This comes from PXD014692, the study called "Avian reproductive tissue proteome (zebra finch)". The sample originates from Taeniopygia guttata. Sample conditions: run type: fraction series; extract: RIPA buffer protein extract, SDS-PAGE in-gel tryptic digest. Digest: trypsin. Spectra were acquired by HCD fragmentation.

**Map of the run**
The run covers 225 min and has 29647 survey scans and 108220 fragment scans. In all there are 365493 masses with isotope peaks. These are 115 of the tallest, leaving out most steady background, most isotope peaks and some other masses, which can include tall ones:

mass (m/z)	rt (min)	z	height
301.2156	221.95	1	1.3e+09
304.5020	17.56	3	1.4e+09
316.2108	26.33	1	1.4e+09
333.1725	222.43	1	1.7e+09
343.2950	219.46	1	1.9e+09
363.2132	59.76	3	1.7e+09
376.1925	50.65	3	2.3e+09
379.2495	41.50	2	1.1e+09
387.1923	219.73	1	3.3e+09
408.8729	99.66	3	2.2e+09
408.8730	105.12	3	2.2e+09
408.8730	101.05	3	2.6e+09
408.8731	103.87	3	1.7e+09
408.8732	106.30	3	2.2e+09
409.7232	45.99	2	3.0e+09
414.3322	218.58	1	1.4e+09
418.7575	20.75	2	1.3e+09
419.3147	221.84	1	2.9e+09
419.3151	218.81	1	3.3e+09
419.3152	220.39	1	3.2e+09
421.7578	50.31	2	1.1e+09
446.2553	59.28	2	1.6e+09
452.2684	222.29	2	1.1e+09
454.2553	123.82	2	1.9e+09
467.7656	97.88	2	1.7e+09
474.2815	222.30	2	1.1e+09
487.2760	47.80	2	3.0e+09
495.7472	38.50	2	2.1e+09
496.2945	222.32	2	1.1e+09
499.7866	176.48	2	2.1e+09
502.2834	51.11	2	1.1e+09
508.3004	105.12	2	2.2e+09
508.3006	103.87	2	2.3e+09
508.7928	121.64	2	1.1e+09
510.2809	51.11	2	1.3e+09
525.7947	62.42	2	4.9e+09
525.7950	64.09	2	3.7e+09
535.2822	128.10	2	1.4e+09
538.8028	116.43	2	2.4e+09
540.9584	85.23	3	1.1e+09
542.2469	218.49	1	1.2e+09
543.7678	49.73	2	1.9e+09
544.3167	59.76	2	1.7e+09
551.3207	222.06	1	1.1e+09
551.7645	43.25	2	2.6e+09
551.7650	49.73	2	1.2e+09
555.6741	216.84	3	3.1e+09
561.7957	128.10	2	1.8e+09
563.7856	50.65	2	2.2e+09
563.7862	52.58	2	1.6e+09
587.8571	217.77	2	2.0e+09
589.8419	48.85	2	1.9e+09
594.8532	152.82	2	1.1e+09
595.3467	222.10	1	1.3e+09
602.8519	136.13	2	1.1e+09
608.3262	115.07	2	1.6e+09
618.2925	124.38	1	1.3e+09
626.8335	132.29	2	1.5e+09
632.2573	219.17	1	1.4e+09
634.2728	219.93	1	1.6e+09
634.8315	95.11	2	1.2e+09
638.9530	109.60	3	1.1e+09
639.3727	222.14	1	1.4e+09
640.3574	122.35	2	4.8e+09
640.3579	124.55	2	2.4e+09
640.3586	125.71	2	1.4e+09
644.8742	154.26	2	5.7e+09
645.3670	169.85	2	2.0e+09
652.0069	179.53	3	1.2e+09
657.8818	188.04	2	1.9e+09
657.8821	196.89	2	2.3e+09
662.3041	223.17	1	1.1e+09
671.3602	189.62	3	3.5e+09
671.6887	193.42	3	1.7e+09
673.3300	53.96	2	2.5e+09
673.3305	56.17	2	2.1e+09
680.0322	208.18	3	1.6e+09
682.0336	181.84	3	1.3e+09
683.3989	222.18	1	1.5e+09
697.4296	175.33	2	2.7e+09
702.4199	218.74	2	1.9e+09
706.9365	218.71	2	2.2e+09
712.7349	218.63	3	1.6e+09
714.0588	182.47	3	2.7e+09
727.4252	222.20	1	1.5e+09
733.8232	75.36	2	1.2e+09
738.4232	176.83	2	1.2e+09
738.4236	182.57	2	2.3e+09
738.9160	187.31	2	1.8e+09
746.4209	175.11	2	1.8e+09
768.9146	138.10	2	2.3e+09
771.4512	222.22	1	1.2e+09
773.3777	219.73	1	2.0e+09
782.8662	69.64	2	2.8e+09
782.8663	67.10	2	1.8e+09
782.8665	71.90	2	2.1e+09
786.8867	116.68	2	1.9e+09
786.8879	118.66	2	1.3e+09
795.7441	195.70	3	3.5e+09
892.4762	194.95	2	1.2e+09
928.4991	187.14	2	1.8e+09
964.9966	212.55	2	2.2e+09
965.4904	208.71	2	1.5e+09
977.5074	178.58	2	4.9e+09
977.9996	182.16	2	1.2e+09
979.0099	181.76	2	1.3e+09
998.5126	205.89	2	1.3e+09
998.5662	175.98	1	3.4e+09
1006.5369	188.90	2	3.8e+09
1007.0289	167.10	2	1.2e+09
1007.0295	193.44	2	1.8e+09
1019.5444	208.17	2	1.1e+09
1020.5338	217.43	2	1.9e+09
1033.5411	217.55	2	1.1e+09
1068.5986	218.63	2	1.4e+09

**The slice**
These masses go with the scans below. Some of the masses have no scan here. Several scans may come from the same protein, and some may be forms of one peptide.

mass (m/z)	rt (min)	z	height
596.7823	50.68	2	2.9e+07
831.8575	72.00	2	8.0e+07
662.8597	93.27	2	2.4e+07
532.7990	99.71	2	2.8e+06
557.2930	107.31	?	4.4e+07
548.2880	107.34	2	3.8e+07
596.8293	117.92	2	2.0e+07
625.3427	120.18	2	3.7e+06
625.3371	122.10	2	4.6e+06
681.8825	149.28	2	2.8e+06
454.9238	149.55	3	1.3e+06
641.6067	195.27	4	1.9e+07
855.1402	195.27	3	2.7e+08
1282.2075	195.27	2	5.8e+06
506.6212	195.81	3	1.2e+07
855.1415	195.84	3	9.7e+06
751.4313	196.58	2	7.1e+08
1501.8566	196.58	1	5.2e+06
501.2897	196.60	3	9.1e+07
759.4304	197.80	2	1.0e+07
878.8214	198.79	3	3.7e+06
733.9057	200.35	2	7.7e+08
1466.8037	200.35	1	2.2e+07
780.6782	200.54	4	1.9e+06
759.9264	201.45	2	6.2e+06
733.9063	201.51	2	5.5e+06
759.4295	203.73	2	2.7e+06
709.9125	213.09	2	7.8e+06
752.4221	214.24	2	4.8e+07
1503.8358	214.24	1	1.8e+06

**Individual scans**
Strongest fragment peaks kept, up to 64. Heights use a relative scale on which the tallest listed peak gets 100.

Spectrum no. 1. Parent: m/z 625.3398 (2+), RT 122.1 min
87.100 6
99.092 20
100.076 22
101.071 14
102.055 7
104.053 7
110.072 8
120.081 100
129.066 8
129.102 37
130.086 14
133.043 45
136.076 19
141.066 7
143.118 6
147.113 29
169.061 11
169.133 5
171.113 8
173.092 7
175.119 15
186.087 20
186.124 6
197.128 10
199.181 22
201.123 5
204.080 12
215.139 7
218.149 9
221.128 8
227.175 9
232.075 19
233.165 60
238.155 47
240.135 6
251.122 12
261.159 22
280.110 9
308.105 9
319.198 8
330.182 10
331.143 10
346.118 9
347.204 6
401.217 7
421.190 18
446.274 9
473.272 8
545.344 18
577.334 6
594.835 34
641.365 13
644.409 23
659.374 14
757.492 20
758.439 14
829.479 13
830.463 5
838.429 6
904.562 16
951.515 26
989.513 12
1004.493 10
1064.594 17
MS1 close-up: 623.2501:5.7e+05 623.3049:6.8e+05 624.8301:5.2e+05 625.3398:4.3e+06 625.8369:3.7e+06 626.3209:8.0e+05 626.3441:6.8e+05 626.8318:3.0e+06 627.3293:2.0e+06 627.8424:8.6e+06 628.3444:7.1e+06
Identified fragments: y1 +R at 175.119; y3 +AT at 347.204; y4 +V at 446.274; y5 +V at 545.344; y6 +V at 644.409; y7 +L at 757.492; y8 +F at 904.562; y9 +C(+57.02) at 1064.594; b2 +GQ at 186.087; b3 +C(+57.02) at 346.118; b2-NH3 at 169.061; internal-C(+57.02)FL at 421.190; immonium Q at 101.071; immonium F at 120.081; immonium C(cam) at 133.043
Candidates, best first:
1) GQC(+57.02)FLVVVATR (firm)
Source protein: Hemoglobin alpha, subunit A (HBAA, B5G3P7) (or a close relative)

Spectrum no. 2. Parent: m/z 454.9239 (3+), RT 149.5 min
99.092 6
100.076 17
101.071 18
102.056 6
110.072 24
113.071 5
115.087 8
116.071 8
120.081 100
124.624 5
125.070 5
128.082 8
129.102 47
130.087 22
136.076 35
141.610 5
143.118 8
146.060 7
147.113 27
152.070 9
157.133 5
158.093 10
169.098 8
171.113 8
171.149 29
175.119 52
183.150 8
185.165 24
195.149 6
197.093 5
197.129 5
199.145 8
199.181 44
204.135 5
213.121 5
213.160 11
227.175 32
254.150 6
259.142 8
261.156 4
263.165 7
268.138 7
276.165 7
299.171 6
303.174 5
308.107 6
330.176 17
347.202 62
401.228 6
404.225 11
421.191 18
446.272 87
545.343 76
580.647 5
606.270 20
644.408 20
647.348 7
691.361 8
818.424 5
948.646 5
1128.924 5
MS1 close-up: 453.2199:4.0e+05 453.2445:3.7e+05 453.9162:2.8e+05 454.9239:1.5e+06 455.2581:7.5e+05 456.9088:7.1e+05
Against scan 1, the neutral mass is about 113.08 Da heavier. Recurring here: scan 1's y1, y3, y4, y5 and y6. Shifted by that mass: scan 1's b2 to 299.171 (b3 here).
Identified fragments: y1 +R at 175.119; y2 +T at 276.165; y3 +A at 347.202; y4 +V at 446.272; y5 +V at 545.343; y6 +V at 644.408; b2 +LG at 171.113; b3 +Q at 299.171; b5 +C(+57.02)F at 606.270; b7 +LV at 818.424; y1-NH3 at 158.093; y2-NH3 at 259.142; y3-NH3 at 330.176; a2 at 143.118; internal-VV-CO at 171.149; internal-LV-CO at 185.165; internal-VV at 199.145; internal-LV at 213.160; internal-C(+57.02)F at 308.107; internal-C(+57.02)FL at 421.191; immonium Q at 101.071; immonium F at 120.081
Candidates, best first:
1) LGQC(+57.02)FLVVVATR (firm)
Source protein: Hemoglobin alpha, subunit A (HBAA, B5G3P7) (or a close relative)

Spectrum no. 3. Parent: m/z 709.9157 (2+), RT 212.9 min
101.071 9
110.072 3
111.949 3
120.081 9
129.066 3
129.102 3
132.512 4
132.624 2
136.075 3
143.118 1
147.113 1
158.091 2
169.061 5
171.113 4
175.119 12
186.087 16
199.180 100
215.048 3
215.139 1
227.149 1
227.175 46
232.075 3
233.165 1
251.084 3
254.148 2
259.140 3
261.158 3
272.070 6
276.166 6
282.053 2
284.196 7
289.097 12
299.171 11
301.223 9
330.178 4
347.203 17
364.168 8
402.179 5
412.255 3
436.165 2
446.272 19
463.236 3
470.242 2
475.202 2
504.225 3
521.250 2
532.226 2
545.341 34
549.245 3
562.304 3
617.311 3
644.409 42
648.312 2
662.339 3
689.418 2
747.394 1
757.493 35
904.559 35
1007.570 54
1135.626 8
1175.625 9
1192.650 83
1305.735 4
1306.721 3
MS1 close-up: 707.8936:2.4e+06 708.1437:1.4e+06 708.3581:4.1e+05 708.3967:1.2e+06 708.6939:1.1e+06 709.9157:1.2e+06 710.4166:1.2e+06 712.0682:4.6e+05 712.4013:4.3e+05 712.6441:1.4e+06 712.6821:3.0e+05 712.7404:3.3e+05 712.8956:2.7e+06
Compared with scan 2, this peptide measures about 56.07 Da heavier. The peaks in common include that scan's y1, y2, y3, y4, y5 and y6. Shifted by that mass: that scan's b2 to 227.175, b5 to 662.339 (b6 here).
Identified fragments: y1 +R at 175.119; y2 +T at 276.166; y3 +A at 347.203; y4 +V at 446.272; y5 +V at 545.341; y6 +V at 644.409; y7 +L at 757.493; y8 +F at 904.559; y9 +C at 1007.570; y10 +Q at 1135.626; y11 +G at 1192.650; y12 +L at 1305.735; b2 +LL at 227.175; b3 +G at 284.196; b4 +Q at 412.255; b6 +CF at 662.339; y1-NH3 at 158.091; y2-NH3 at 259.140; y3-NH3 at 330.178; y11-NH3 at 1175.625; a2 at 199.180; internal-LG-CO at 143.118; internal-LG at 171.113; internal-GQ at 186.087; internal-QC at 232.075; internal-FL-CO at 233.165; internal-CF at 251.084; internal-FL at 261.158; internal-GQC at 289.097; internal-LGQ at 299.171; internal-CFL at 364.168; internal-LGQC at 402.179; internal-GQCF at 436.165; internal-CFLV at 463.236; immonium Q at 101.071; immonium F at 120.081
Candidates, best first:
1) LLGQCFLVVVATR (firm)
Source protein: Hemoglobin alpha, subunit A (HBAA, B5G3P7) (or a close relative)

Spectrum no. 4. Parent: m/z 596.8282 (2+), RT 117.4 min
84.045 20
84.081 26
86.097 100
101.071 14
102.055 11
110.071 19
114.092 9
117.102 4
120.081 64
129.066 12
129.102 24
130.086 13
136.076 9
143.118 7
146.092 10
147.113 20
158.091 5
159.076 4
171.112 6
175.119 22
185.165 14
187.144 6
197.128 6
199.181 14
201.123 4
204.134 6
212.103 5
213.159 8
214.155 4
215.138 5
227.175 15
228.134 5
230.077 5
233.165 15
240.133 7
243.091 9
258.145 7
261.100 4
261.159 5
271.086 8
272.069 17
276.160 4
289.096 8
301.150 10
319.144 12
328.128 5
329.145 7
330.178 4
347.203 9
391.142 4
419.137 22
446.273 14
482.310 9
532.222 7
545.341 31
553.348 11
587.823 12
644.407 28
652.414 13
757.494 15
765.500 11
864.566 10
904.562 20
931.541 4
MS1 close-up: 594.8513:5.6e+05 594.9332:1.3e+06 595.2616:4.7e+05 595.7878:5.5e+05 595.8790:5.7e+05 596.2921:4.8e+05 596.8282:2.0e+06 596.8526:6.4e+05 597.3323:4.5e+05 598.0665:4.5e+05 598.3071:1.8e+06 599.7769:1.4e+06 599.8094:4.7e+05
Compared with scan 1, this peptide measures about 57.02 Da lighter. Shared peaks include that scan's y1, y3, y4, y5, y6, y7 and y8. Shifted by that mass: scan 1's b3 to 289.096 (b2 here).
Identified fragments: y1 +R at 175.119; y3 +AT at 347.203; y4 +V at 446.273; y5 +V at 545.341; y6 +V at 644.407; y7 +L at 757.494; y8 +F at 904.562; b2 +QC(+57.02) at 289.096; y1-NH3 at 158.091; y3-NH3 at 330.178; b2-H2O at 271.086; b2-NH3 at 272.069; b3-NH3 at 419.137; b4-NH3 at 532.222; a1 at 101.071; a2 at 261.100; precursor-H2O++ at 587.823; internal-VA-CO at 143.118; internal-VA at 171.112; internal-LV-CO at 185.165; internal-LV at 213.159; internal-FL-CO at 233.165; internal-FL at 261.159; immonium Q-NH3 at 84.045; immonium L/I at 86.097; immonium F at 120.081
Candidates, best first:
1) QC(+57.02)FLVVVATR (firm)
Source protein: Hemoglobin alpha, subunit A (HBAA, B5G3P7) (or a close relative)

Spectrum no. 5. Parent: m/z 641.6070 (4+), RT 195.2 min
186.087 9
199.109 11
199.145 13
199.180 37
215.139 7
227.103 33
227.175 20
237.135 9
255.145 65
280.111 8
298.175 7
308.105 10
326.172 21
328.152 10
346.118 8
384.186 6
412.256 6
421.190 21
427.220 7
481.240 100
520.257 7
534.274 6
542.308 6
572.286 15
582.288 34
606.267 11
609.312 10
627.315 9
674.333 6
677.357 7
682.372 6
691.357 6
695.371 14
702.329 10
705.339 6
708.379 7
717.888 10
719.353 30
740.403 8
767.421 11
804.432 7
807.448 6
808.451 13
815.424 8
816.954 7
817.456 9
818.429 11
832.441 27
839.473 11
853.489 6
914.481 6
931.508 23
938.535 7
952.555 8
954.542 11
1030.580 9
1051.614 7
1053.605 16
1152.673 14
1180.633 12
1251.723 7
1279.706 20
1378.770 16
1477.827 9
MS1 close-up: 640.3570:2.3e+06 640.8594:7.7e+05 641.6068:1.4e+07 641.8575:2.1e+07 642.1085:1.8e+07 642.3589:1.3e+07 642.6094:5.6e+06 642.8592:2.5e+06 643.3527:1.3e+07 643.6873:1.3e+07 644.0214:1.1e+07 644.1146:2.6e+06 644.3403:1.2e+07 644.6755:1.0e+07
Identified fragments: y2 +VH at 255.145; y3 +E at 384.186; y4 +P at 481.240; y5 +T at 582.288; y6 +L at 695.371; y7 +L at 808.451; y12++ at 682.372; y13++ +A at 717.888; y14++ +V at 767.421; y15++ +V at 816.954; b2 +LL at 227.175; b4 +GQ at 412.256; b5 +C(+57.02) at 572.286; b6 +F at 719.353; b7 +L at 832.441; b8 +V at 931.508; b9 +V at 1030.580; y2-H2O at 237.135; y6-H2O at 677.357; b6-NH3 at 702.329; b8-NH3 at 914.481; a2 at 199.180; a6 at 691.357; internal-GQ at 186.087; internal-TP at 199.109; internal-VV at 199.145; internal-LT at 215.139; internal-PE at 227.103; internal-C(+57.02)F-CO at 280.111; internal-PSL at 298.175; internal-C(+57.02)F at 308.105; internal-PEV at 326.172; internal-TPE at 328.152; internal-GQC(+57.02) at 346.118; internal-C(+57.02)FL at 421.190; internal-TPEV at 427.220; internal-C(+57.02)FLV at 520.257; y15++ isotope at 817.456
Candidates, best first:
1) LLGQC(+57.02)FLVVVATRNPSLLTPEVH (firm)
Source protein: Hemoglobin alpha, subunit A (HBAA, B5G3P7) (or a close relative)

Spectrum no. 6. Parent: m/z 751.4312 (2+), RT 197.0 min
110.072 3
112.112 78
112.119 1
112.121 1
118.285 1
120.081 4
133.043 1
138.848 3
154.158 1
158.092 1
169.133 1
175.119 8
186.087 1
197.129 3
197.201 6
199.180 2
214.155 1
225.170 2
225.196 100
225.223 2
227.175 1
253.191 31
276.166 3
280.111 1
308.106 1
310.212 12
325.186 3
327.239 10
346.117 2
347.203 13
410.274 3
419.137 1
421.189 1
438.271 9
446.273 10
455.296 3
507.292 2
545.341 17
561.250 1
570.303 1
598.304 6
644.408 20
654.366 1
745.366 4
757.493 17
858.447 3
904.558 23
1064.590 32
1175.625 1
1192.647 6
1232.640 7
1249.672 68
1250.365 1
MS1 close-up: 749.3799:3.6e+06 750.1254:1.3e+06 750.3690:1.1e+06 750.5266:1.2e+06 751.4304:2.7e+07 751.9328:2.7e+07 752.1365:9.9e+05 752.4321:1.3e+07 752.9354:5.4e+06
Compared with scan 3, this peptide measures about 83.03 Da heavier. The peaks in common include that scan's y1, y2, y3, y4, y5, y6, y7 and y8. Shifted by that mass: scan 3's b2 to 310.212 (b3 here), b6 to 745.366.
Identified fragments: y1 +R at 175.119; y2 +T at 276.166; y3 +A at 347.203; y4 +V at 446.273; y5 +V at 545.341; y6 +V at 644.408; y7 +L at 757.493; y8 +F at 904.558; y9 +C(+57.02) at 1064.590; y10 +Q at 1192.647; y11 +G at 1249.672; b2 +(+26.02)-LL at 253.191; b3 +G at 310.212; b4 +Q at 438.271; b5 +C(+57.02) at 598.304; b6 +F at 745.366; b7 +L at 858.447; y1-NH3 at 158.092; y10-NH3 at 1175.625; y11-NH3 at 1232.640; a1 at 112.112; a2 at 225.196; a4 at 410.274; a5 at 570.303; internal-GQ at 186.087; internal-C(+57.02)F-CO at 280.111; internal-C(+57.02)F at 308.106; internal-GQC(+57.02) at 346.117; internal-C(+57.02)FL at 421.189; immonium F at 120.081; immonium C(cam) at 133.043
Candidates, best first:
1) (+26.02)-LLGQC(+57.02)FLVVVATR (good)
Source protein: Hemoglobin alpha, subunit A (HBAA, B5G3P7) (or a close relative)

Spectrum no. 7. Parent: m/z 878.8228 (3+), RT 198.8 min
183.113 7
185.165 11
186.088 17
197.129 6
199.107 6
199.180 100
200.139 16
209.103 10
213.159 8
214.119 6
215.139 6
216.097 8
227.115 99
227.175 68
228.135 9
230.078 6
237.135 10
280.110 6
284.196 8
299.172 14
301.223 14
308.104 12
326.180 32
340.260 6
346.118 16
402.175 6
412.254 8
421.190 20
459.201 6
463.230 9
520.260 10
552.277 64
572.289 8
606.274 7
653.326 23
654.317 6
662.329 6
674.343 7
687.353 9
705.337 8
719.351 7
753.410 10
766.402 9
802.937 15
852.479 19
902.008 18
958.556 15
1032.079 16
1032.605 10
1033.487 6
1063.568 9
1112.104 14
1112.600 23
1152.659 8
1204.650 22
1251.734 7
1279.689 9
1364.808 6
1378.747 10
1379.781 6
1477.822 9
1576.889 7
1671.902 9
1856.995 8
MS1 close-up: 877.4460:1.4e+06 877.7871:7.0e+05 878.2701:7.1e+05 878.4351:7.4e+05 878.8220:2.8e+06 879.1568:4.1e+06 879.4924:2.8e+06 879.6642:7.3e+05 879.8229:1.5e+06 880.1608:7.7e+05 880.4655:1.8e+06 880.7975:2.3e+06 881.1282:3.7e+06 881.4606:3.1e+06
Against scan 5, this peptide measures about 71.05 Da heavier. Shared peaks include scan 5's b2, b4, b5 and b6. Shifted by that mass, divided by the ion's charge: that scan's y4 to 552.277 (y5 here), y5 to 653.326 (y6 here), y6 to 766.402 (y7 here), y13++ to 753.410 (y14++ here), y14++ to 802.937 (y15++ here).
Identified fragments: y2 +HA at 227.115; y3 +V at 326.180; y5 +PE at 552.277; y6 +T at 653.326; y7 +L at 766.402; y10 +PSL at 1063.568; y14++ at 753.410; y15++ +V at 802.937; y16++ +V at 852.479; y17++ +V at 902.008; y18++ +L at 958.556; y19++ +F at 1032.079; y20++ +C(+57.02) at 1112.104; b2 +LL at 227.175; b3 +G at 284.196; b4 +Q at 412.254; b5 +C(+57.02) at 572.289; b6 +F at 719.351; b22++ at 1204.650; y2-H2O at 209.103; b10-NH3 at 1112.600; a2 at 199.180; internal-LV-CO at 185.165; internal-GQ at 186.088; internal-LT-H2O at 197.129; internal-TP at 199.107; internal-LV at 213.159; internal-LT at 215.139; internal-VH at 237.135; internal-C(+57.02)F-CO at 280.110; internal-LGQ at 299.172; internal-C(+57.02)F at 308.104; internal-GQC(+57.02) at 346.118; internal-C(+57.02)FL at 421.190; internal-LGQC(+57.02) at 459.201; internal-PEVH at 463.230; internal-C(+57.02)FLV at 520.260
Candidates, best first:
1) LLGQC(+57.02)FLVVVATRNPSLLTPEVHA (firm)
Source protein: Hemoglobin alpha, subunit A (HBAA, B5G3P7) (or a close relative)

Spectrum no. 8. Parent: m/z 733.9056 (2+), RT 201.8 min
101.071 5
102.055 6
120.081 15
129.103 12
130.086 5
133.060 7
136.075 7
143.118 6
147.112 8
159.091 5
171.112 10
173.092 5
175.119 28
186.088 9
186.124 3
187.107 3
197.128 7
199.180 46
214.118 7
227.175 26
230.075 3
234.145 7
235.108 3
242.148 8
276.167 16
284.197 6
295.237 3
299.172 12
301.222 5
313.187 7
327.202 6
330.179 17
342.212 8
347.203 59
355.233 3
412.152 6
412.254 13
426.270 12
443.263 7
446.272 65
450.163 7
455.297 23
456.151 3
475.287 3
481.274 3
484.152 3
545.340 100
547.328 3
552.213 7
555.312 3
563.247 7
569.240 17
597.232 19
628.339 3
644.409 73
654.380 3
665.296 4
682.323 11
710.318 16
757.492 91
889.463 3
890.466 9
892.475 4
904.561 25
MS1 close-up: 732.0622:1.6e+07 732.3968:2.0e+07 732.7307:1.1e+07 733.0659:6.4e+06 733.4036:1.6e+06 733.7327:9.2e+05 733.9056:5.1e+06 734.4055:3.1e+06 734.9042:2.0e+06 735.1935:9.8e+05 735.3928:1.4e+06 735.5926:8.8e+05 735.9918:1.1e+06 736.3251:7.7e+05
Against scan 3, this peptide measures about 47.98 Da heavier. The peaks in common include that scan's y1, y2, y3, y4, y5, y6, y7 and y8. Moved by the same mass: scan 3's b6 to 710.318.
Identified fragments: y1 +R at 175.119; y2 +T at 276.167; y3 +A at 347.203; y4 +V at 446.272; y5 +V at 545.340; y6 +V at 644.409; y7 +L at 757.492; y8 +F at 904.561; b2 +LL at 227.175; b3 +G at 284.197; b4 +Q at 412.254; b5 +C(+47.98) at 563.247; b6 +F at 710.318; y3-NH3 at 330.179; a2 at 199.180; a6 at 682.323; internal-LG-CO at 143.118; internal-LG at 171.112; internal-AT at 173.092; internal-GQ at 186.088; internal-LGQ at 299.172; internal-C(+47.98)FL at 412.152; internal-LGQC(+47.98) at 450.163; internal-GQC(+47.98)F at 484.152; immonium Q at 101.071; immonium F at 120.081
Candidates, best first:
1) LLGQC(+47.98)FLVVVATR (good)
Source protein: Hemoglobin alpha, subunit A (HBAA, B5G3P7) (or a close relative)

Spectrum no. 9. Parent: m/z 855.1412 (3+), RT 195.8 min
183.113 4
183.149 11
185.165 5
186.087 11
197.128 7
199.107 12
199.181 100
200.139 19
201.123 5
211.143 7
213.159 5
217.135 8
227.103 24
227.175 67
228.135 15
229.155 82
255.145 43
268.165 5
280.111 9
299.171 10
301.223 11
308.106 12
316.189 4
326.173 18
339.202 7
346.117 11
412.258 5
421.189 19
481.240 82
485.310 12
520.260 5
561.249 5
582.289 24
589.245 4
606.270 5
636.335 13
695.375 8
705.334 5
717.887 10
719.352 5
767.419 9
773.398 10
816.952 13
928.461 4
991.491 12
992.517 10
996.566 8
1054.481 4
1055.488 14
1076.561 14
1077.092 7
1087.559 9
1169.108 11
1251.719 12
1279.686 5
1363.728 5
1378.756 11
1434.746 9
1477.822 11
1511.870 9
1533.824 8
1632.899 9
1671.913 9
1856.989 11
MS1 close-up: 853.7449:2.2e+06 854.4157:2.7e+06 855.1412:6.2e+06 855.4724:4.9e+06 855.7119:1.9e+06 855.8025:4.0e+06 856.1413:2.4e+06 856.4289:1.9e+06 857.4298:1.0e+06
The same neutral mass as scan 5, at another charge. The peaks in common include that scan's b6, y2, y4, y5, y6, y13++, y14++ and y15++.
Identified fragments: y2 +VH at 255.145; y4 +PE at 481.240; y5 +T at 582.289; y6 +L at 695.375; y12 at 1363.728; y13 +A at 1434.746; y13++ at 717.887; y14 +V at 1533.824; y14++ at 767.419; y15 +V at 1632.899; y15++ at 816.952; y18++ +FLV at 996.566; y19++ +C(+57.02) at 1076.561; y21++ +GQ at 1169.108; b2 +LL at 227.175; b4 +GQ at 412.258; b6 +C(+57.02)F at 719.352; a2 at 199.181; internal-SL-H2O at 183.113; internal-LV-CO at 185.165; internal-GQ at 186.087; internal-TP at 199.107; internal-SL at 201.123; internal-LV at 213.159; internal-PE at 227.103; internal-C(+57.02)F-CO at 280.111; internal-LGQ at 299.171; internal-C(+57.02)F at 308.106; internal-GQC(+57.02) at 346.117; internal-C(+57.02)FL at 421.189; internal-C(+57.02)FLV at 520.260
Candidates, best first:
1) LLGQC(+57.02)FLVVVATRNPSLLTPEVH (firm)
Source protein: Hemoglobin alpha, subunit A (HBAA, B5G3P7) (or a close relative)

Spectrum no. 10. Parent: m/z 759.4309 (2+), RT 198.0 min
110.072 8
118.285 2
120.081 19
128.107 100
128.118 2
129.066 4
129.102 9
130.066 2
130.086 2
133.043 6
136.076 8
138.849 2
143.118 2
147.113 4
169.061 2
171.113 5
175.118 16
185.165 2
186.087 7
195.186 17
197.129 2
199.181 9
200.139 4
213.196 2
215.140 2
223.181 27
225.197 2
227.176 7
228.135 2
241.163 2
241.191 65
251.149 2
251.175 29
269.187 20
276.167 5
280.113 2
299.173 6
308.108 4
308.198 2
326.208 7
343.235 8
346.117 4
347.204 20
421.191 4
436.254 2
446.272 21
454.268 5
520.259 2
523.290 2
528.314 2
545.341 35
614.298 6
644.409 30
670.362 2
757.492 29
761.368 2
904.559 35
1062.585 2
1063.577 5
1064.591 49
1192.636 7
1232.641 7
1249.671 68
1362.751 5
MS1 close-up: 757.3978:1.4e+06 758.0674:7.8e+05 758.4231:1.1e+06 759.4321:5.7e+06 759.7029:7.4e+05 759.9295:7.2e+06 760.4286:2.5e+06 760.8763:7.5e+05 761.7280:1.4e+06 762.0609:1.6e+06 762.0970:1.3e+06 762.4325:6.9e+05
Relative to scan 3, this peptide measures about 99.03 Da heavier. Recurring here: scan 3's y1, y2, y3, y4, y5, y6, y7 and y8. Shifted by that mass: that scan's b2 to 326.208 (b3 here), b6 to 761.368.
Identified fragments: y1 +R at 175.118; y2 +T at 276.167; y3 +A at 347.204; y4 +V at 446.272; y5 +V at 545.341; y6 +V at 644.409; y7 +L at 757.492; y8 +F at 904.559; y9 +C(+57.02) at 1064.591; y11 +GQ at 1249.671; y12 +L at 1362.751; b2 +(+42.01)-LL at 269.187; b3 +G at 326.208; b4 +Q at 454.268; b5 +C(+57.02) at 614.298; b6 +F at 761.368; y5-NH3 at 528.314; y11-NH3 at 1232.641; b2-H2O at 251.175; b3-H2O at 308.198; b4-H2O at 436.254; a1 at 128.107; a2 at 241.191; internal-LG-CO at 143.118; internal-LG at 171.113; internal-GQ at 186.087; internal-C(+57.02)F-CO at 280.113; internal-LGQ at 299.173; internal-C(+57.02)F at 308.108; internal-GQC(+57.02) at 346.117; internal-C(+57.02)FL at 421.191; internal-C(+57.02)FLV at 520.259; immonium F at 120.081; immonium C(cam) at 133.043
Candidates, best first:
1) (+42.01)-LLGQC(+57.02)FLVVVATR (fair)
Source protein: Hemoglobin alpha, subunit A (HBAA, B5G3P7) (or a close relative), if the peptide is right

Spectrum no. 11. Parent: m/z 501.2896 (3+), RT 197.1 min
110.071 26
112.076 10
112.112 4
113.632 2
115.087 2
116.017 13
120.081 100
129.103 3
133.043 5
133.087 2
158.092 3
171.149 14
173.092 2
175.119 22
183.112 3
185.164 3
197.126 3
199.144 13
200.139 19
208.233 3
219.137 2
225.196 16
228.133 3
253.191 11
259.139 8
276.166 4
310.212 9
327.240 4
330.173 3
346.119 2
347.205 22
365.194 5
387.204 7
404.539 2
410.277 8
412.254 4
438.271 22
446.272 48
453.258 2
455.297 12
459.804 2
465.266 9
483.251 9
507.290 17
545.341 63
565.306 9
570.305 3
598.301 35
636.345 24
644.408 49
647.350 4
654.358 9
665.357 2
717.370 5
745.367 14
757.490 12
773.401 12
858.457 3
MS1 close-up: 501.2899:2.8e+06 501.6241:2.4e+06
Same neutral mass as scan 6, at another charge and at about the same time. Shared peaks include scan 6's b7, y1, y2, y3, y4, y5, y6 and y7.
Identified fragments: y1 +R at 175.119; y2 +T at 276.166; y3 +A at 347.205; y4 +V at 446.272; y5 +V at 545.341; y6 +V at 644.408; y7 +L at 757.490; b2 +(+26.02)-LL at 253.191; b3 +G at 310.212; b4 +Q at 438.271; b5 +C(+57.02) at 598.301; b6 +F at 745.367; b7 +L at 858.457; y1-NH3 at 158.092; y2-NH3 at 259.139; y3-NH3 at 330.173; a1 at 112.112; a2 at 225.196; a4 at 410.277; a5 at 570.305; a6 at 717.370; internal-VV-CO at 171.149; internal-AT at 173.092; internal-VV at 199.144; internal-GQC(+57.02) at 346.119; immonium F at 120.081; immonium C(cam) at 133.043
Candidates, best first:
1) (+26.02)-LLGQC(+57.02)FLVVVATR (good)
Source protein: Hemoglobin alpha, subunit A (HBAA, B5G3P7) (or a close relative)

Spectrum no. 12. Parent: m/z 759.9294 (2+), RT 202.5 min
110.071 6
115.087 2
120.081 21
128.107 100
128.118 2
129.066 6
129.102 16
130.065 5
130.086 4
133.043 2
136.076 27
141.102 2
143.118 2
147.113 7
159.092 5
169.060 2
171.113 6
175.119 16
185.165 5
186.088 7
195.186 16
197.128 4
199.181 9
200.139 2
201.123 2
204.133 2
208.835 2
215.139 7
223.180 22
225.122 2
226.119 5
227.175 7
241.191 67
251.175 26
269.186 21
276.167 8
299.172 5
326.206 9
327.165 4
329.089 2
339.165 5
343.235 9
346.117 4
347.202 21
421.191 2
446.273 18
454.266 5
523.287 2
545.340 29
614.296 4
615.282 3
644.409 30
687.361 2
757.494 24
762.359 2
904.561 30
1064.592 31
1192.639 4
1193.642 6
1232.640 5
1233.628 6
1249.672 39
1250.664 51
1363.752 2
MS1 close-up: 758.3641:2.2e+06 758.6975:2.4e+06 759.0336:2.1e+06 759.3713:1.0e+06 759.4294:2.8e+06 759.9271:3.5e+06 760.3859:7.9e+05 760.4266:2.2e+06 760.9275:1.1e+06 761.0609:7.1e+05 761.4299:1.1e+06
Compared with scan 3, this peptide measures about 100.03 Da heavier. Recurring here: that scan's y1, y2, y3, y4, y5, y6, y7 and y8. Shifted by that mass: scan 3's b6 to 762.359.
Identified fragments: y1 +R at 175.119; y2 +T at 276.167; y3 +A at 347.202; y4 +V at 446.273; y5 +V at 545.340; y6 +V at 644.409; y7 +L at 757.494; y8 +F at 904.561; y9 +C(+57.02) at 1064.592; y11 +GQ at 1249.672; b6 at 762.359; y11-NH3 at 1232.640; a1 at 129.102; internal-LGQ at 299.172; internal-GQC(+57.02) at 346.117; internal-C(+57.02)FL at 421.191; immonium F at 120.081; immonium C(cam) at 133.043
Candidates, best first:
1) (+43.01)-LLGQC(+57.02)FLVVVATR (fair)
Source protein: Hemoglobin alpha, subunit A (HBAA, B5G3P7) (or a close relative), if the peptide is right

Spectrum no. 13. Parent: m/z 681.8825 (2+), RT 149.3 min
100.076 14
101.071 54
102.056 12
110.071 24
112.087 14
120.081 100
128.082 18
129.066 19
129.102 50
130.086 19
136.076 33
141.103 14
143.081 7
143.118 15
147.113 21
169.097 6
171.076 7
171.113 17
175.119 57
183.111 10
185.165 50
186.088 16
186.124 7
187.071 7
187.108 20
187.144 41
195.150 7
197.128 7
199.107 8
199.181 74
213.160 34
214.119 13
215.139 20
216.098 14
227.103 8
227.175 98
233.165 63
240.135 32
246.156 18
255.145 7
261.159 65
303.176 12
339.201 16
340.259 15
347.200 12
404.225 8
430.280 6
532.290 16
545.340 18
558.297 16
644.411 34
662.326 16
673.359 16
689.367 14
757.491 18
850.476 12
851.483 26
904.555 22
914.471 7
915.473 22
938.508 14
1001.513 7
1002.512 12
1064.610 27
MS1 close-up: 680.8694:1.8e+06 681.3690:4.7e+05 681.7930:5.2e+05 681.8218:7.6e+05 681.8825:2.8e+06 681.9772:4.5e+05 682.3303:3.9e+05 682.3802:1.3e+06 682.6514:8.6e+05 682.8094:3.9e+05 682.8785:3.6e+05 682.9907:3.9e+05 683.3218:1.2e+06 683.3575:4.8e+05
The same neutral mass as scan 2, at another charge and at about the same time. Shared peaks include that scan's b2, y1, y3, y5 and y6.
Identified fragments: y1 +R at 175.119; y3 +AT at 347.200; y5 +VV at 545.340; y6 +V at 644.411; y7 +L at 757.491; y8 +F at 904.555; y9 +C(+57.02) at 1064.610; b2 +LG at 171.113; a2 at 143.118; precursor-NH3++ at 673.359; immonium Q at 101.071; immonium R-NH3 at 112.087; immonium F at 120.081
Candidates, best first:
1) LGQC(+57.02)FLVVVATR (firm)
Source protein: Hemoglobin alpha, subunit A (HBAA, B5G3P7) (or a close relative)

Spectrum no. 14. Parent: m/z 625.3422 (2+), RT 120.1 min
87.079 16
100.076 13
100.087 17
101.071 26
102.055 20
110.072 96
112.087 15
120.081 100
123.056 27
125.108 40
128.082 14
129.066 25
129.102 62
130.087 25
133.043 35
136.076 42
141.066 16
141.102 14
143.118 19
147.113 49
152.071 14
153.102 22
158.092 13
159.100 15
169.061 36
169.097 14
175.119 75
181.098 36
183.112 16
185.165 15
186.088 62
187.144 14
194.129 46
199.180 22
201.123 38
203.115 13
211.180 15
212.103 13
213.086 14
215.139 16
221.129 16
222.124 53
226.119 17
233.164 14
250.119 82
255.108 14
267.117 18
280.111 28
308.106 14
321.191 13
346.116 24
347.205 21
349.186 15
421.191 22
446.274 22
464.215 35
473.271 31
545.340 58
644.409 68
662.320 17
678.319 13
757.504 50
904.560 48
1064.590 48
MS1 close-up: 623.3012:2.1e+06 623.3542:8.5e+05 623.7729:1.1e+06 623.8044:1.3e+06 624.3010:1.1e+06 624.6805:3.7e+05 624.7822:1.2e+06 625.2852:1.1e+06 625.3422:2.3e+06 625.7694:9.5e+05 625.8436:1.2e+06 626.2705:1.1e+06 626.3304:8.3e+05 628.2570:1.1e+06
Same precursor as scan 1, but 2 min earlier. The peaks in common include that scan's y1, y3, y4, y5, y6, y7, y8 and y9.
Identified fragments: y1 +R at 175.119; y3 +AT at 347.205; y4 +V at 446.274; y5 +V at 545.340; y6 +V at 644.409; y7 +L at 757.504; y8 +F at 904.560; y9 +C(+57.02) at 1064.590; b2 +GQ at 186.088; b3 +C(+57.02) at 346.116; b2-NH3 at 169.061; a2 at 158.092; internal-C(+57.02)FL at 421.191; immonium Q at 101.071; immonium R-NH3 at 112.087; immonium F at 120.081; immonium C(cam) at 133.043
Candidates, best first:
1) GQC(+57.02)FLVVVATR (firm)
Source protein: Hemoglobin alpha, subunit A (HBAA, B5G3P7) (or a close relative)

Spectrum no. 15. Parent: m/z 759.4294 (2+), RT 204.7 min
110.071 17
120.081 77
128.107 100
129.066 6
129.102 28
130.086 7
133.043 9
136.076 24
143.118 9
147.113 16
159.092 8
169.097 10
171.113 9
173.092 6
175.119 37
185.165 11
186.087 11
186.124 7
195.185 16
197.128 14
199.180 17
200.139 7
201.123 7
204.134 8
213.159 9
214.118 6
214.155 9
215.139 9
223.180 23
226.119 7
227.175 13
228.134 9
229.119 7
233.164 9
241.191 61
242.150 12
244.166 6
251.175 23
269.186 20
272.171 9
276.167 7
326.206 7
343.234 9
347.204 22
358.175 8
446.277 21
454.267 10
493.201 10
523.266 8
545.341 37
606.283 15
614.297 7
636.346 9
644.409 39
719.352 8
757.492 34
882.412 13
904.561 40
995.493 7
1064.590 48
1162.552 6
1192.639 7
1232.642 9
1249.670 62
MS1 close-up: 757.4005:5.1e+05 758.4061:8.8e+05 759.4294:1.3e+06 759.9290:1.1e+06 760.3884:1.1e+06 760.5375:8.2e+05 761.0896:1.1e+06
Compared with scan 3, this peptide measures about 99.03 Da heavier. Recurring here: scan 3's y1, y2, y3, y4, y5, y6, y7 and y8. Shifted by that mass: that scan's b2 to 326.206 (b3 here).
Identified fragments: y1 +R at 175.119; y2 +T at 276.167; y3 +A at 347.204; y4 +V at 446.277; y5 +V at 545.341; y6 +V at 644.409; y7 +L at 757.492; y8 +F at 904.561; y9 +C(+57.02) at 1064.590; y11 +GQ at 1249.670; b2 +(+42.01)-LL at 269.186; b3 +G at 326.206; b4 +Q at 454.267; b5 +C(+57.02) at 614.297; y11-NH3 at 1232.642; b2-H2O at 251.175; a1 at 128.107; a2 at 241.191; internal-LG-CO at 143.118; internal-LG at 171.113; internal-AT at 173.092; internal-LV-CO at 185.165; internal-GQ at 186.087; internal-LV at 213.159; immonium F at 120.081; immonium C(cam) at 133.043
Candidates, best first:
1) (+42.01)-LLGQC(+57.02)FLVVVATR (fair)
Source protein: Hemoglobin alpha, subunit A (HBAA, B5G3P7) (or a close relative), if the peptide is right

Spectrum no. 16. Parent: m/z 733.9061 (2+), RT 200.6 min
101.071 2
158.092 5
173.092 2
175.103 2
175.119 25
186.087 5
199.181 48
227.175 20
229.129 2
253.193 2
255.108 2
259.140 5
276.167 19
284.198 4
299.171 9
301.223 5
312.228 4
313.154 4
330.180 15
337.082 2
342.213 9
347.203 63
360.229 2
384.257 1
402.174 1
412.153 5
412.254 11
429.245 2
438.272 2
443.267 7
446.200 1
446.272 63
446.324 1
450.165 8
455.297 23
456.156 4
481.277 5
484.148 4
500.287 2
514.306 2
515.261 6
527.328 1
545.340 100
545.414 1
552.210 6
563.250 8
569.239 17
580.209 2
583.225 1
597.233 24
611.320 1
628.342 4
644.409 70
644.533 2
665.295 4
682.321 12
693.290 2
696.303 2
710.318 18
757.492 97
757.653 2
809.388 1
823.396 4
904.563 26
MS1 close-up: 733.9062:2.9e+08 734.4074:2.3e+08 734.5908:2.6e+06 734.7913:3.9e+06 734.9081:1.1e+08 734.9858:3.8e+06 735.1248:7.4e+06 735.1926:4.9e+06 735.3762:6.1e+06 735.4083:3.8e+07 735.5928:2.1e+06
Same precursor as scan 8. The peaks in common include scan 8's y1, y2, y3, y4, y5, y6, y7 and y8.
Identified fragments: y1 +R at 175.119; y2 +T at 276.167; y3 +A at 347.203; y4 +V at 446.272; y5 +V at 545.340; y6 +V at 644.409; y7 +L at 757.492; y8 +F at 904.563; b2 +LL at 227.175; b3 +G at 284.198; b4 +Q at 412.254; b5 +C(+47.98) at 563.250; b6 +F at 710.318; b7 +L at 823.396; y1-NH3 at 158.092; y2-NH3 at 259.140; y3-NH3 at 330.180; y4-NH3 at 429.245; y5-H2O at 527.328; b6-NH3 at 693.290; a2 at 199.181; a4 at 384.257; a6 at 682.321; internal-AT at 173.092; internal-GQ at 186.087; internal-LGQ at 299.171; internal-LVV at 312.228; internal-GQC(+47.98) at 337.082; internal-FLV at 360.229; internal-C(+47.98)FL at 412.153; internal-LGQC(+47.98) at 450.165; internal-GQC(+47.98)F at 484.148; immonium Q at 101.071
Candidates, best first:
1) LLGQC(+47.98)FLVVVATR (good)
Source protein: Hemoglobin alpha, subunit A (HBAA, B5G3P7) (or a close relative)

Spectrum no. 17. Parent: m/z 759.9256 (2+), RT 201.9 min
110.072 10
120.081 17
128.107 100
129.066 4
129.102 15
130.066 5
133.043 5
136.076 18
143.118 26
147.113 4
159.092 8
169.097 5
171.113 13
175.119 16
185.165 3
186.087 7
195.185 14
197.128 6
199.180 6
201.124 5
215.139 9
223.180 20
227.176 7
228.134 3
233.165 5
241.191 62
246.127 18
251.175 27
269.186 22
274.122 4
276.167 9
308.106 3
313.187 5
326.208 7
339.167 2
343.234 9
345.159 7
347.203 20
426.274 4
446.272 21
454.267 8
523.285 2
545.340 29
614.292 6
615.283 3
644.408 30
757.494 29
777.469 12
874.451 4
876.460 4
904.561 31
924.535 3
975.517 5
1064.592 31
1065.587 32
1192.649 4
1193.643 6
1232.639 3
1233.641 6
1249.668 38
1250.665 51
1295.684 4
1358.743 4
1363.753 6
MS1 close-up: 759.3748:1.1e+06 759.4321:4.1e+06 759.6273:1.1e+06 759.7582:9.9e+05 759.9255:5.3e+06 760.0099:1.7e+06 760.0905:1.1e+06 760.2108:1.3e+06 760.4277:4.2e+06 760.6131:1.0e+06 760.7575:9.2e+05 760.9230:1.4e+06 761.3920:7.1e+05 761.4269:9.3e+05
Against scan 3, the neutral mass is about 100.02 Da heavier. Shared peaks include scan 3's y1, y2, y3, y4, y5, y6, y7 and y8.
Identified fragments: y1 +R at 175.119; y2 +T at 276.167; y3 +A at 347.203; y4 +V at 446.272; y5 +V at 545.340; y6 +V at 644.408; y7 +L at 757.494; y8 +F at 904.561; y9 +C(+57.02) at 1064.592; y10 +Q at 1192.649; y11 +G at 1249.668; y11-NH3 at 1232.639; a1 at 129.102; immonium F at 120.081; immonium C(cam) at 133.043; y9 isotope at 1065.587; y10 isotope at 1193.643; y11 isotope at 1250.665
Candidates, best first:
1) (+43.01)-LLGQC(+57.02)FLVVVATR (fair)
Source protein: Hemoglobin alpha, subunit A (HBAA, B5G3P7) (or a close relative), if the peptide is right

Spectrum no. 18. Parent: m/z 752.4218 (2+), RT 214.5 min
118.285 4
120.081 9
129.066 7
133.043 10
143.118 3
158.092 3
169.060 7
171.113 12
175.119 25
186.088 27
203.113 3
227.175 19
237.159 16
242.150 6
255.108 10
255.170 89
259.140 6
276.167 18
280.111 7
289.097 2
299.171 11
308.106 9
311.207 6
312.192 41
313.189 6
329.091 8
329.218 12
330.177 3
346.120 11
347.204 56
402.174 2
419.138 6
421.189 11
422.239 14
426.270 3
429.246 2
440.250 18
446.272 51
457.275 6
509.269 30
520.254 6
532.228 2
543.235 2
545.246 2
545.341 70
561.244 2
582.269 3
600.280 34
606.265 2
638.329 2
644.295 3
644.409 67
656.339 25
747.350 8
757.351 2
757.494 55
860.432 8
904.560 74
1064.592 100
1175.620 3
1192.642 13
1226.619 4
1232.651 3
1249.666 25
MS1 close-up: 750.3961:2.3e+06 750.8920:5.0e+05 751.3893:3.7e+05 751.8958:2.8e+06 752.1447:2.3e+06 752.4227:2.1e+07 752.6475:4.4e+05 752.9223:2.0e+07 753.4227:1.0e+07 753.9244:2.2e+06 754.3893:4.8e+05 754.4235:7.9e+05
Against scan 3, the neutral mass is about 85.01 Da heavier. The peaks in common include that scan's y1, y2, y3, y4, y5, y6, y7 and y8. Shifted by that mass: that scan's b2 to 312.192 (b3 here), b6 to 747.350.
Identified fragments: y1 +R at 175.119; y2 +T at 276.167; y3 +A at 347.204; y4 +V at 446.272; y5 +V at 545.341; y6 +V at 644.409; y7 +L at 757.494; y8 +F at 904.560; y9 +C(+57.02) at 1064.592; y10 +Q at 1192.642; y11 +G at 1249.666; b2 +(+27.99)-LL at 255.170; b3 +G at 312.192; b4 +Q at 440.250; b5 +C(+57.02) at 600.280; b6 +F at 747.350; b7 +L at 860.432; y1-NH3 at 158.092; y2-NH3 at 259.140; y3-NH3 at 330.177; y4-NH3 at 429.246; y10-NH3 at 1175.620; y11-NH3 at 1232.651; b2-H2O at 237.159; b4-H2O at 422.239; b5-H2O at 582.269; a2 at 227.175; internal-LG-CO at 143.118; internal-LG at 171.113; internal-GQ at 186.088; internal-C(+57.02)F-CO at 280.111; internal-QC(+57.02) at 289.097; internal-LGQ at 299.171; internal-C(+57.02)F at 308.106; internal-GQC(+57.02) at 346.120; internal-C(+57.02)FL at 421.189; immonium F at 120.081; immonium C(cam) at 133.043
Candidates, best first:
1) (+27.99)-LLGQC(+57.02)FLVVVATR (good)
Source protein: Hemoglobin alpha, subunit A (HBAA, B5G3P7) (or a close relative)

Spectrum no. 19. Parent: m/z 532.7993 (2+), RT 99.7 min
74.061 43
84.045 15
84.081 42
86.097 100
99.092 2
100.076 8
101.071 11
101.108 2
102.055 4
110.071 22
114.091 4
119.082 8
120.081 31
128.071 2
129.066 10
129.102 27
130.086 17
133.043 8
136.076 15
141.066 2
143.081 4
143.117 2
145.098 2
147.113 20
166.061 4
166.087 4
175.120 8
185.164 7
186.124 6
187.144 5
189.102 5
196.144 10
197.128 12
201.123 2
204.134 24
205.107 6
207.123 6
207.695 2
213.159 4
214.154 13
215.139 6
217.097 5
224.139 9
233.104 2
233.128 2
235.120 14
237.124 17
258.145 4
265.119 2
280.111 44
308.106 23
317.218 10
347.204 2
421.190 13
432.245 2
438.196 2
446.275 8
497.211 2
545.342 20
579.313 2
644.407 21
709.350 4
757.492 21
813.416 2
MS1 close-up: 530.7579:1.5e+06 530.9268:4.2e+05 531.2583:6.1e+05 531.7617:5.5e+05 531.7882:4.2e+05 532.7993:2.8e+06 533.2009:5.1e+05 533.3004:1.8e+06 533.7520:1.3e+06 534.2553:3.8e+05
Compared with scan 4, this peptide measures about 128.06 Da lighter. Shared peaks include that scan's y1, y3, y4, y5, y6 and y7.
Identified fragments: y1 +R at 175.120; y3 +AT at 347.204; y4 +V at 446.275; y5 +V at 545.342; y6 +V at 644.407; y7 +L at 757.492; b2 +C(+57.02)F at 308.106; b3 +L at 421.190; a1 at 133.043; a2 at 280.111; immonium T at 74.061; immonium L/I at 86.097; immonium F at 120.081
Candidates, best first:
1) C(+57.02)FLVVVATR (firm)
Source protein: Hemoglobin alpha, subunit A (HBAA, B5G3P7) (or a close relative)

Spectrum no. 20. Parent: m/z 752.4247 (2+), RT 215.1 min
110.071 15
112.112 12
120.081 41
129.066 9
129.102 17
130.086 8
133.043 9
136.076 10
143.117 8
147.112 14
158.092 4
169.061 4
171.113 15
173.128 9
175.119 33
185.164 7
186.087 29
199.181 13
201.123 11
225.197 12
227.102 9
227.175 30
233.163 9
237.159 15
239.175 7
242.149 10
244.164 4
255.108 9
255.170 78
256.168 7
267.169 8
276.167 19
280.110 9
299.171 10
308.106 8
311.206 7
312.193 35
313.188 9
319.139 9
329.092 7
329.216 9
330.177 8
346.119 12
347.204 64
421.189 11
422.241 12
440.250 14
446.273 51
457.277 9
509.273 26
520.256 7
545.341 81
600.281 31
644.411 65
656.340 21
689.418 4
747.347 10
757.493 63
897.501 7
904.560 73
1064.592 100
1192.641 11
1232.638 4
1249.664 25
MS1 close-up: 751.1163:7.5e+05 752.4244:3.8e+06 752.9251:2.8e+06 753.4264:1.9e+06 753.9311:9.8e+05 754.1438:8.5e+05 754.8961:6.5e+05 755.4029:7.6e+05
The same precursor as scan 18. Recurring here: scan 18's y4, y5, y6, y7, y8, y9, y10 and y11.
Identified fragments: y1 +R at 175.119; y2 +T at 276.167; y3 +A at 347.204; y4 +V at 446.273; y5 +V at 545.341; y6 +V at 644.411; y7 +L at 757.493; y8 +F at 904.560; y9 +C(+57.02) at 1064.592; y10 +Q at 1192.641; y11 +G at 1249.664; b2 +(+27.99)-LL at 255.170; b3 +G at 312.193; b4 +Q at 440.250; b5 +C(+57.02) at 600.281; b6 +F at 747.347; y1-NH3 at 158.092; y3-NH3 at 330.177; y11-NH3 at 1232.638; b2-H2O at 237.159; b4-H2O at 422.241; a2 at 227.175; internal-LG-CO at 143.117; internal-LG at 171.113; internal-GQ at 186.087; internal-C(+57.02)F-CO at 280.110; internal-LGQ at 299.171; internal-C(+57.02)F at 308.106; internal-GQC(+57.02) at 346.119; internal-C(+57.02)FL at 421.189; internal-C(+57.02)FLV at 520.256; immonium F at 120.081; immonium C(cam) at 133.043
Candidates, best first:
1) (+27.99)-LLGQC(+57.02)FLVVVATR (good)
Source protein: Hemoglobin alpha, subunit A (HBAA, B5G3P7) (or a close relative)

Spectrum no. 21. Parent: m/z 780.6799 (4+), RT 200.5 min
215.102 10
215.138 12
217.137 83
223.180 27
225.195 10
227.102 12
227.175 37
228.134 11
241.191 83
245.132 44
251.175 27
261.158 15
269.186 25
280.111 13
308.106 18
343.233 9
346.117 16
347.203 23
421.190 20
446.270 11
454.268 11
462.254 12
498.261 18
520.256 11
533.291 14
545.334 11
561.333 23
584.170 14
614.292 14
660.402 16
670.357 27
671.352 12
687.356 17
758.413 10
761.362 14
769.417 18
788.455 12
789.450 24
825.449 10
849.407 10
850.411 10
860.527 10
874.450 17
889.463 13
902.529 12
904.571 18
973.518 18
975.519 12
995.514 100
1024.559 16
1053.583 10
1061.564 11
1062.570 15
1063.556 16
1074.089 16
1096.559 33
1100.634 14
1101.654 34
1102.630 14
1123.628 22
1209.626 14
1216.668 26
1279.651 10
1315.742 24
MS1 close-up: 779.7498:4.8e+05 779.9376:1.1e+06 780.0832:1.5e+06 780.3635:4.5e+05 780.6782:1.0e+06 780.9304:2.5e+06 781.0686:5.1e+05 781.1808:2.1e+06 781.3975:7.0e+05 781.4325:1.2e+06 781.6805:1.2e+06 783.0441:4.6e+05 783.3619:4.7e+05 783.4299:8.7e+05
Identified fragments: y4 at 462.254; y5 +A at 533.291; y6 +H at 670.357; y7 +V at 769.417; y9 +PE at 995.514; y9++ at 498.261; y10 +T at 1096.559; y19++ at 1024.559; y20++ +V at 1074.089; y21++ +V at 1123.628; b2 +(+42.01)-LL at 269.186; b4 +GQ at 454.268; b5 +C(+57.02) at 614.292; b6 +F at 761.362; b7 +L at 874.450; b8 +V at 973.518; b2-H2O at 251.175; b20-H2O++ at 1102.630; b22-H2O++ at 1216.668; a2 at 241.191; internal-LT at 215.138; internal-PE at 227.102; internal-LL at 227.175; internal-FL at 261.158; internal-C(+57.02)F-CO at 280.111; internal-C(+57.02)F at 308.106; internal-GQC(+57.02) at 346.117; internal-C(+57.02)FL at 421.190; internal-C(+57.02)FLV at 520.256
Candidates, best first:
1) (+42.01)-LLGQC(+57.02)FLVVVATRNPSLLTPEVHASLDK (fair)
Source protein: Hemoglobin alpha, subunit A (HBAA, B5G3P7) (or a close relative), if the peptide is right

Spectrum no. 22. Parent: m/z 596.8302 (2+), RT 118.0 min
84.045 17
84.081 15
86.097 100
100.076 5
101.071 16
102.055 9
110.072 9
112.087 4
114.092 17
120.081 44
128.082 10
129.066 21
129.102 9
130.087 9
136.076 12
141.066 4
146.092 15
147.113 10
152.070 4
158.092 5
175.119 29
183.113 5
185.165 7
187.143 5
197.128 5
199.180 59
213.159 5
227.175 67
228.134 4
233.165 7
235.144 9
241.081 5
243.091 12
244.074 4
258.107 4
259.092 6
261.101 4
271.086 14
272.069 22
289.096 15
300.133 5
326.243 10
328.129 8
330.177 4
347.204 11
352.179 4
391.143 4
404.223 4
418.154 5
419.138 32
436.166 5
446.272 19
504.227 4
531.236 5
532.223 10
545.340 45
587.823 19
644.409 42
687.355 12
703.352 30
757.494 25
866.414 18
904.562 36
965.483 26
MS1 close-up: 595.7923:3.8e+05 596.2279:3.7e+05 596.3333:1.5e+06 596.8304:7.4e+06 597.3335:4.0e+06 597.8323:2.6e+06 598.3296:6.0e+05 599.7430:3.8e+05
The same precursor as scan 4. The peaks in common include scan 4's b2, y1, y3, y4, y5, y6, y7 and y8.
Identified fragments: y1 +R at 175.119; y3 +AT at 347.204; y4 +V at 446.272; y5 +V at 545.340; y6 +V at 644.409; y7 +L at 757.494; y8 +F at 904.562; b2 +QC(+57.02) at 289.096; b3 +F at 436.166; y1-NH3 at 158.092; y3-NH3 at 330.177; b2-H2O at 271.086; b2-NH3 at 272.069; b3-H2O at 418.154; b3-NH3 at 419.138; b4-H2O at 531.236; b4-NH3 at 532.223; a1 at 101.071; a2 at 261.101; precursor-H2O++ at 587.823; internal-LV-CO at 185.165; internal-LV at 213.159; immonium Q-NH3 at 84.045; immonium L/I at 86.097; immonium R-NH3 at 112.087; immonium F at 120.081
Candidates, best first:
1) QC(+57.02)FLVVVATR (firm)
Source protein: Hemoglobin alpha, subunit A (HBAA, B5G3P7) (or a close relative)

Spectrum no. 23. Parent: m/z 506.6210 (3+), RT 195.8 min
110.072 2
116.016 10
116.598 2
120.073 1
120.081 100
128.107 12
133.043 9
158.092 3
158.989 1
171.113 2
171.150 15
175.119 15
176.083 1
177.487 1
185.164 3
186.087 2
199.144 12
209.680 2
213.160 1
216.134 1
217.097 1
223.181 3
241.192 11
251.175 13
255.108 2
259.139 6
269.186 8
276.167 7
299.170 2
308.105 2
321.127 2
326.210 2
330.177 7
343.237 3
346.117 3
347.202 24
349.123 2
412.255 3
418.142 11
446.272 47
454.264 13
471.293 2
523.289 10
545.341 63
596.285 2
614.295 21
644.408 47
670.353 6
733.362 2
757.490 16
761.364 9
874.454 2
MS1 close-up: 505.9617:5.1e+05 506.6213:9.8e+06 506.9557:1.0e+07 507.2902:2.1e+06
Compared with scan 3, this peptide measures about 99.02 Da heavier. Recurring here: scan 3's y1, y2, y3, y4, y5, y6 and y7. Shifted by that mass: scan 3's b6 to 761.364.
Identified fragments: y1 +R at 175.119; y2 +T at 276.167; y3 +A at 347.202; y4 +V at 446.272; y5 +V at 545.341; y6 +V at 644.408; y7 +L at 757.490; b2 +(+42.01)-LL at 269.186; b3 +G at 326.210; b4 +Q at 454.264; b5 +C(+57.02) at 614.295; b6 +F at 761.364; b7 +L at 874.454; y1-NH3 at 158.092; y2-NH3 at 259.139; y3-NH3 at 330.177; b2-H2O at 251.175; b5-H2O at 596.285; a1 at 128.107; a2 at 241.192; internal-LG at 171.113; internal-VV-CO at 171.150; internal-LV-CO at 185.164; internal-GQ at 186.087; internal-VV at 199.144; internal-LV at 213.160; internal-LGQ at 299.170; internal-C(+57.02)F at 308.105; internal-GQC(+57.02) at 346.117; immonium F at 120.081; immonium C(cam) at 133.043
Candidates, best first:
1) (+42.01)-LLGQC(+57.02)FLVVVATR (good)
Source protein: Hemoglobin alpha, subunit A (HBAA, B5G3P7) (or a close relative)

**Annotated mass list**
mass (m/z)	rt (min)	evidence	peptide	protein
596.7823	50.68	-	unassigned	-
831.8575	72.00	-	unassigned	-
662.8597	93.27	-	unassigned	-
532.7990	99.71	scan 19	C(+57.02)FLVVVATR	HBAA (or a close relative)
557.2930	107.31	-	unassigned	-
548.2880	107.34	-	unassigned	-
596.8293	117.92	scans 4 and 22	QC(+57.02)FLVVVATR	HBAA (or a close relative)
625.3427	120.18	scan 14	GQC(+57.02)FLVVVATR	HBAA (or a close relative)
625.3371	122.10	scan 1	GQC(+57.02)FLVVVATR	HBAA (or a close relative)
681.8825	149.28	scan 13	LGQC(+57.02)FLVVVATR	HBAA (or a close relative)
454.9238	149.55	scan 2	LGQC(+57.02)FLVVVATR	HBAA (or a close relative)
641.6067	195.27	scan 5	LLGQC(+57.02)FLVVVATRNPSLLTPEVH	HBAA (or a close relative)
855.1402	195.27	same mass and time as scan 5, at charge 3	LLGQC(+57.02)FLVVVATRNPSLLTPEVH	HBAA (or a close relative)
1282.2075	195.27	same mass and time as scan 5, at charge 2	LLGQC(+57.02)FLVVVATRNPSLLTPEVH	HBAA (or a close relative)
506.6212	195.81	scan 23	(+42.01)-LLGQC(+57.02)FLVVVATR	HBAA (or a close relative)
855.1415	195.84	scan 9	LLGQC(+57.02)FLVVVATRNPSLLTPEVH	HBAA (or a close relative)
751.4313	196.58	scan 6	(+26.02)-LLGQC(+57.02)FLVVVATR	HBAA (or a close relative)
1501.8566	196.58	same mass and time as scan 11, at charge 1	(+26.02)-LLGQC(+57.02)FLVVVATR	HBAA (or a close relative)
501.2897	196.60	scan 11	(+26.02)-LLGQC(+57.02)FLVVVATR	HBAA (or a close relative)
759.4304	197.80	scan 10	(+42.01)-LLGQC(+57.02)FLVVVATR (uncertain)	HBAA (or a close relative), if the peptide is right
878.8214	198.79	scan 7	LLGQC(+57.02)FLVVVATRNPSLLTPEVHA	HBAA (or a close relative)
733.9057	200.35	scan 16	LLGQC(+47.98)FLVVVATR	HBAA (or a close relative)
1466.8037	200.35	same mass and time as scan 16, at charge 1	LLGQC(+47.98)FLVVVATR	HBAA (or a close relative)
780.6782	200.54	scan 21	(+42.01)-LLGQC(+57.02)FLVVVATRNPSLLTPEVHASLDK (uncertain)	HBAA (or a close relative), if the peptide is right
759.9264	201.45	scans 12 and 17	(+43.01)-LLGQC(+57.02)FLVVVATR (uncertain)	HBAA (or a close relative), if the peptide is right
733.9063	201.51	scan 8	LLGQC(+47.98)FLVVVATR	HBAA (or a close relative)
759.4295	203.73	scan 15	(+42.01)-LLGQC(+57.02)FLVVVATR (uncertain)	HBAA (or a close relative), if the peptide is right
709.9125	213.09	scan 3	LLGQCFLVVVATR	HBAA (or a close relative)
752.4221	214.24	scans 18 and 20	(+27.99)-LLGQC(+57.02)FLVVVATR	HBAA (or a close relative)
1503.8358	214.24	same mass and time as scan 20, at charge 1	(+27.99)-LLGQC(+57.02)FLVVVATR	HBAA (or a close relative)

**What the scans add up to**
- Scans 1, 2, 3, 4, 5, 6, 7, 8, 9, 11, 13, 14, 16, 18, 19, 20, 22 and 23: 7 peptides of Hemoglobin alpha, subunit A (HBAA, B5G3P7). These scans cover residues 101-124 of its 142 residues. Scans 10, 12, 15, 17 and 21 may belong here too.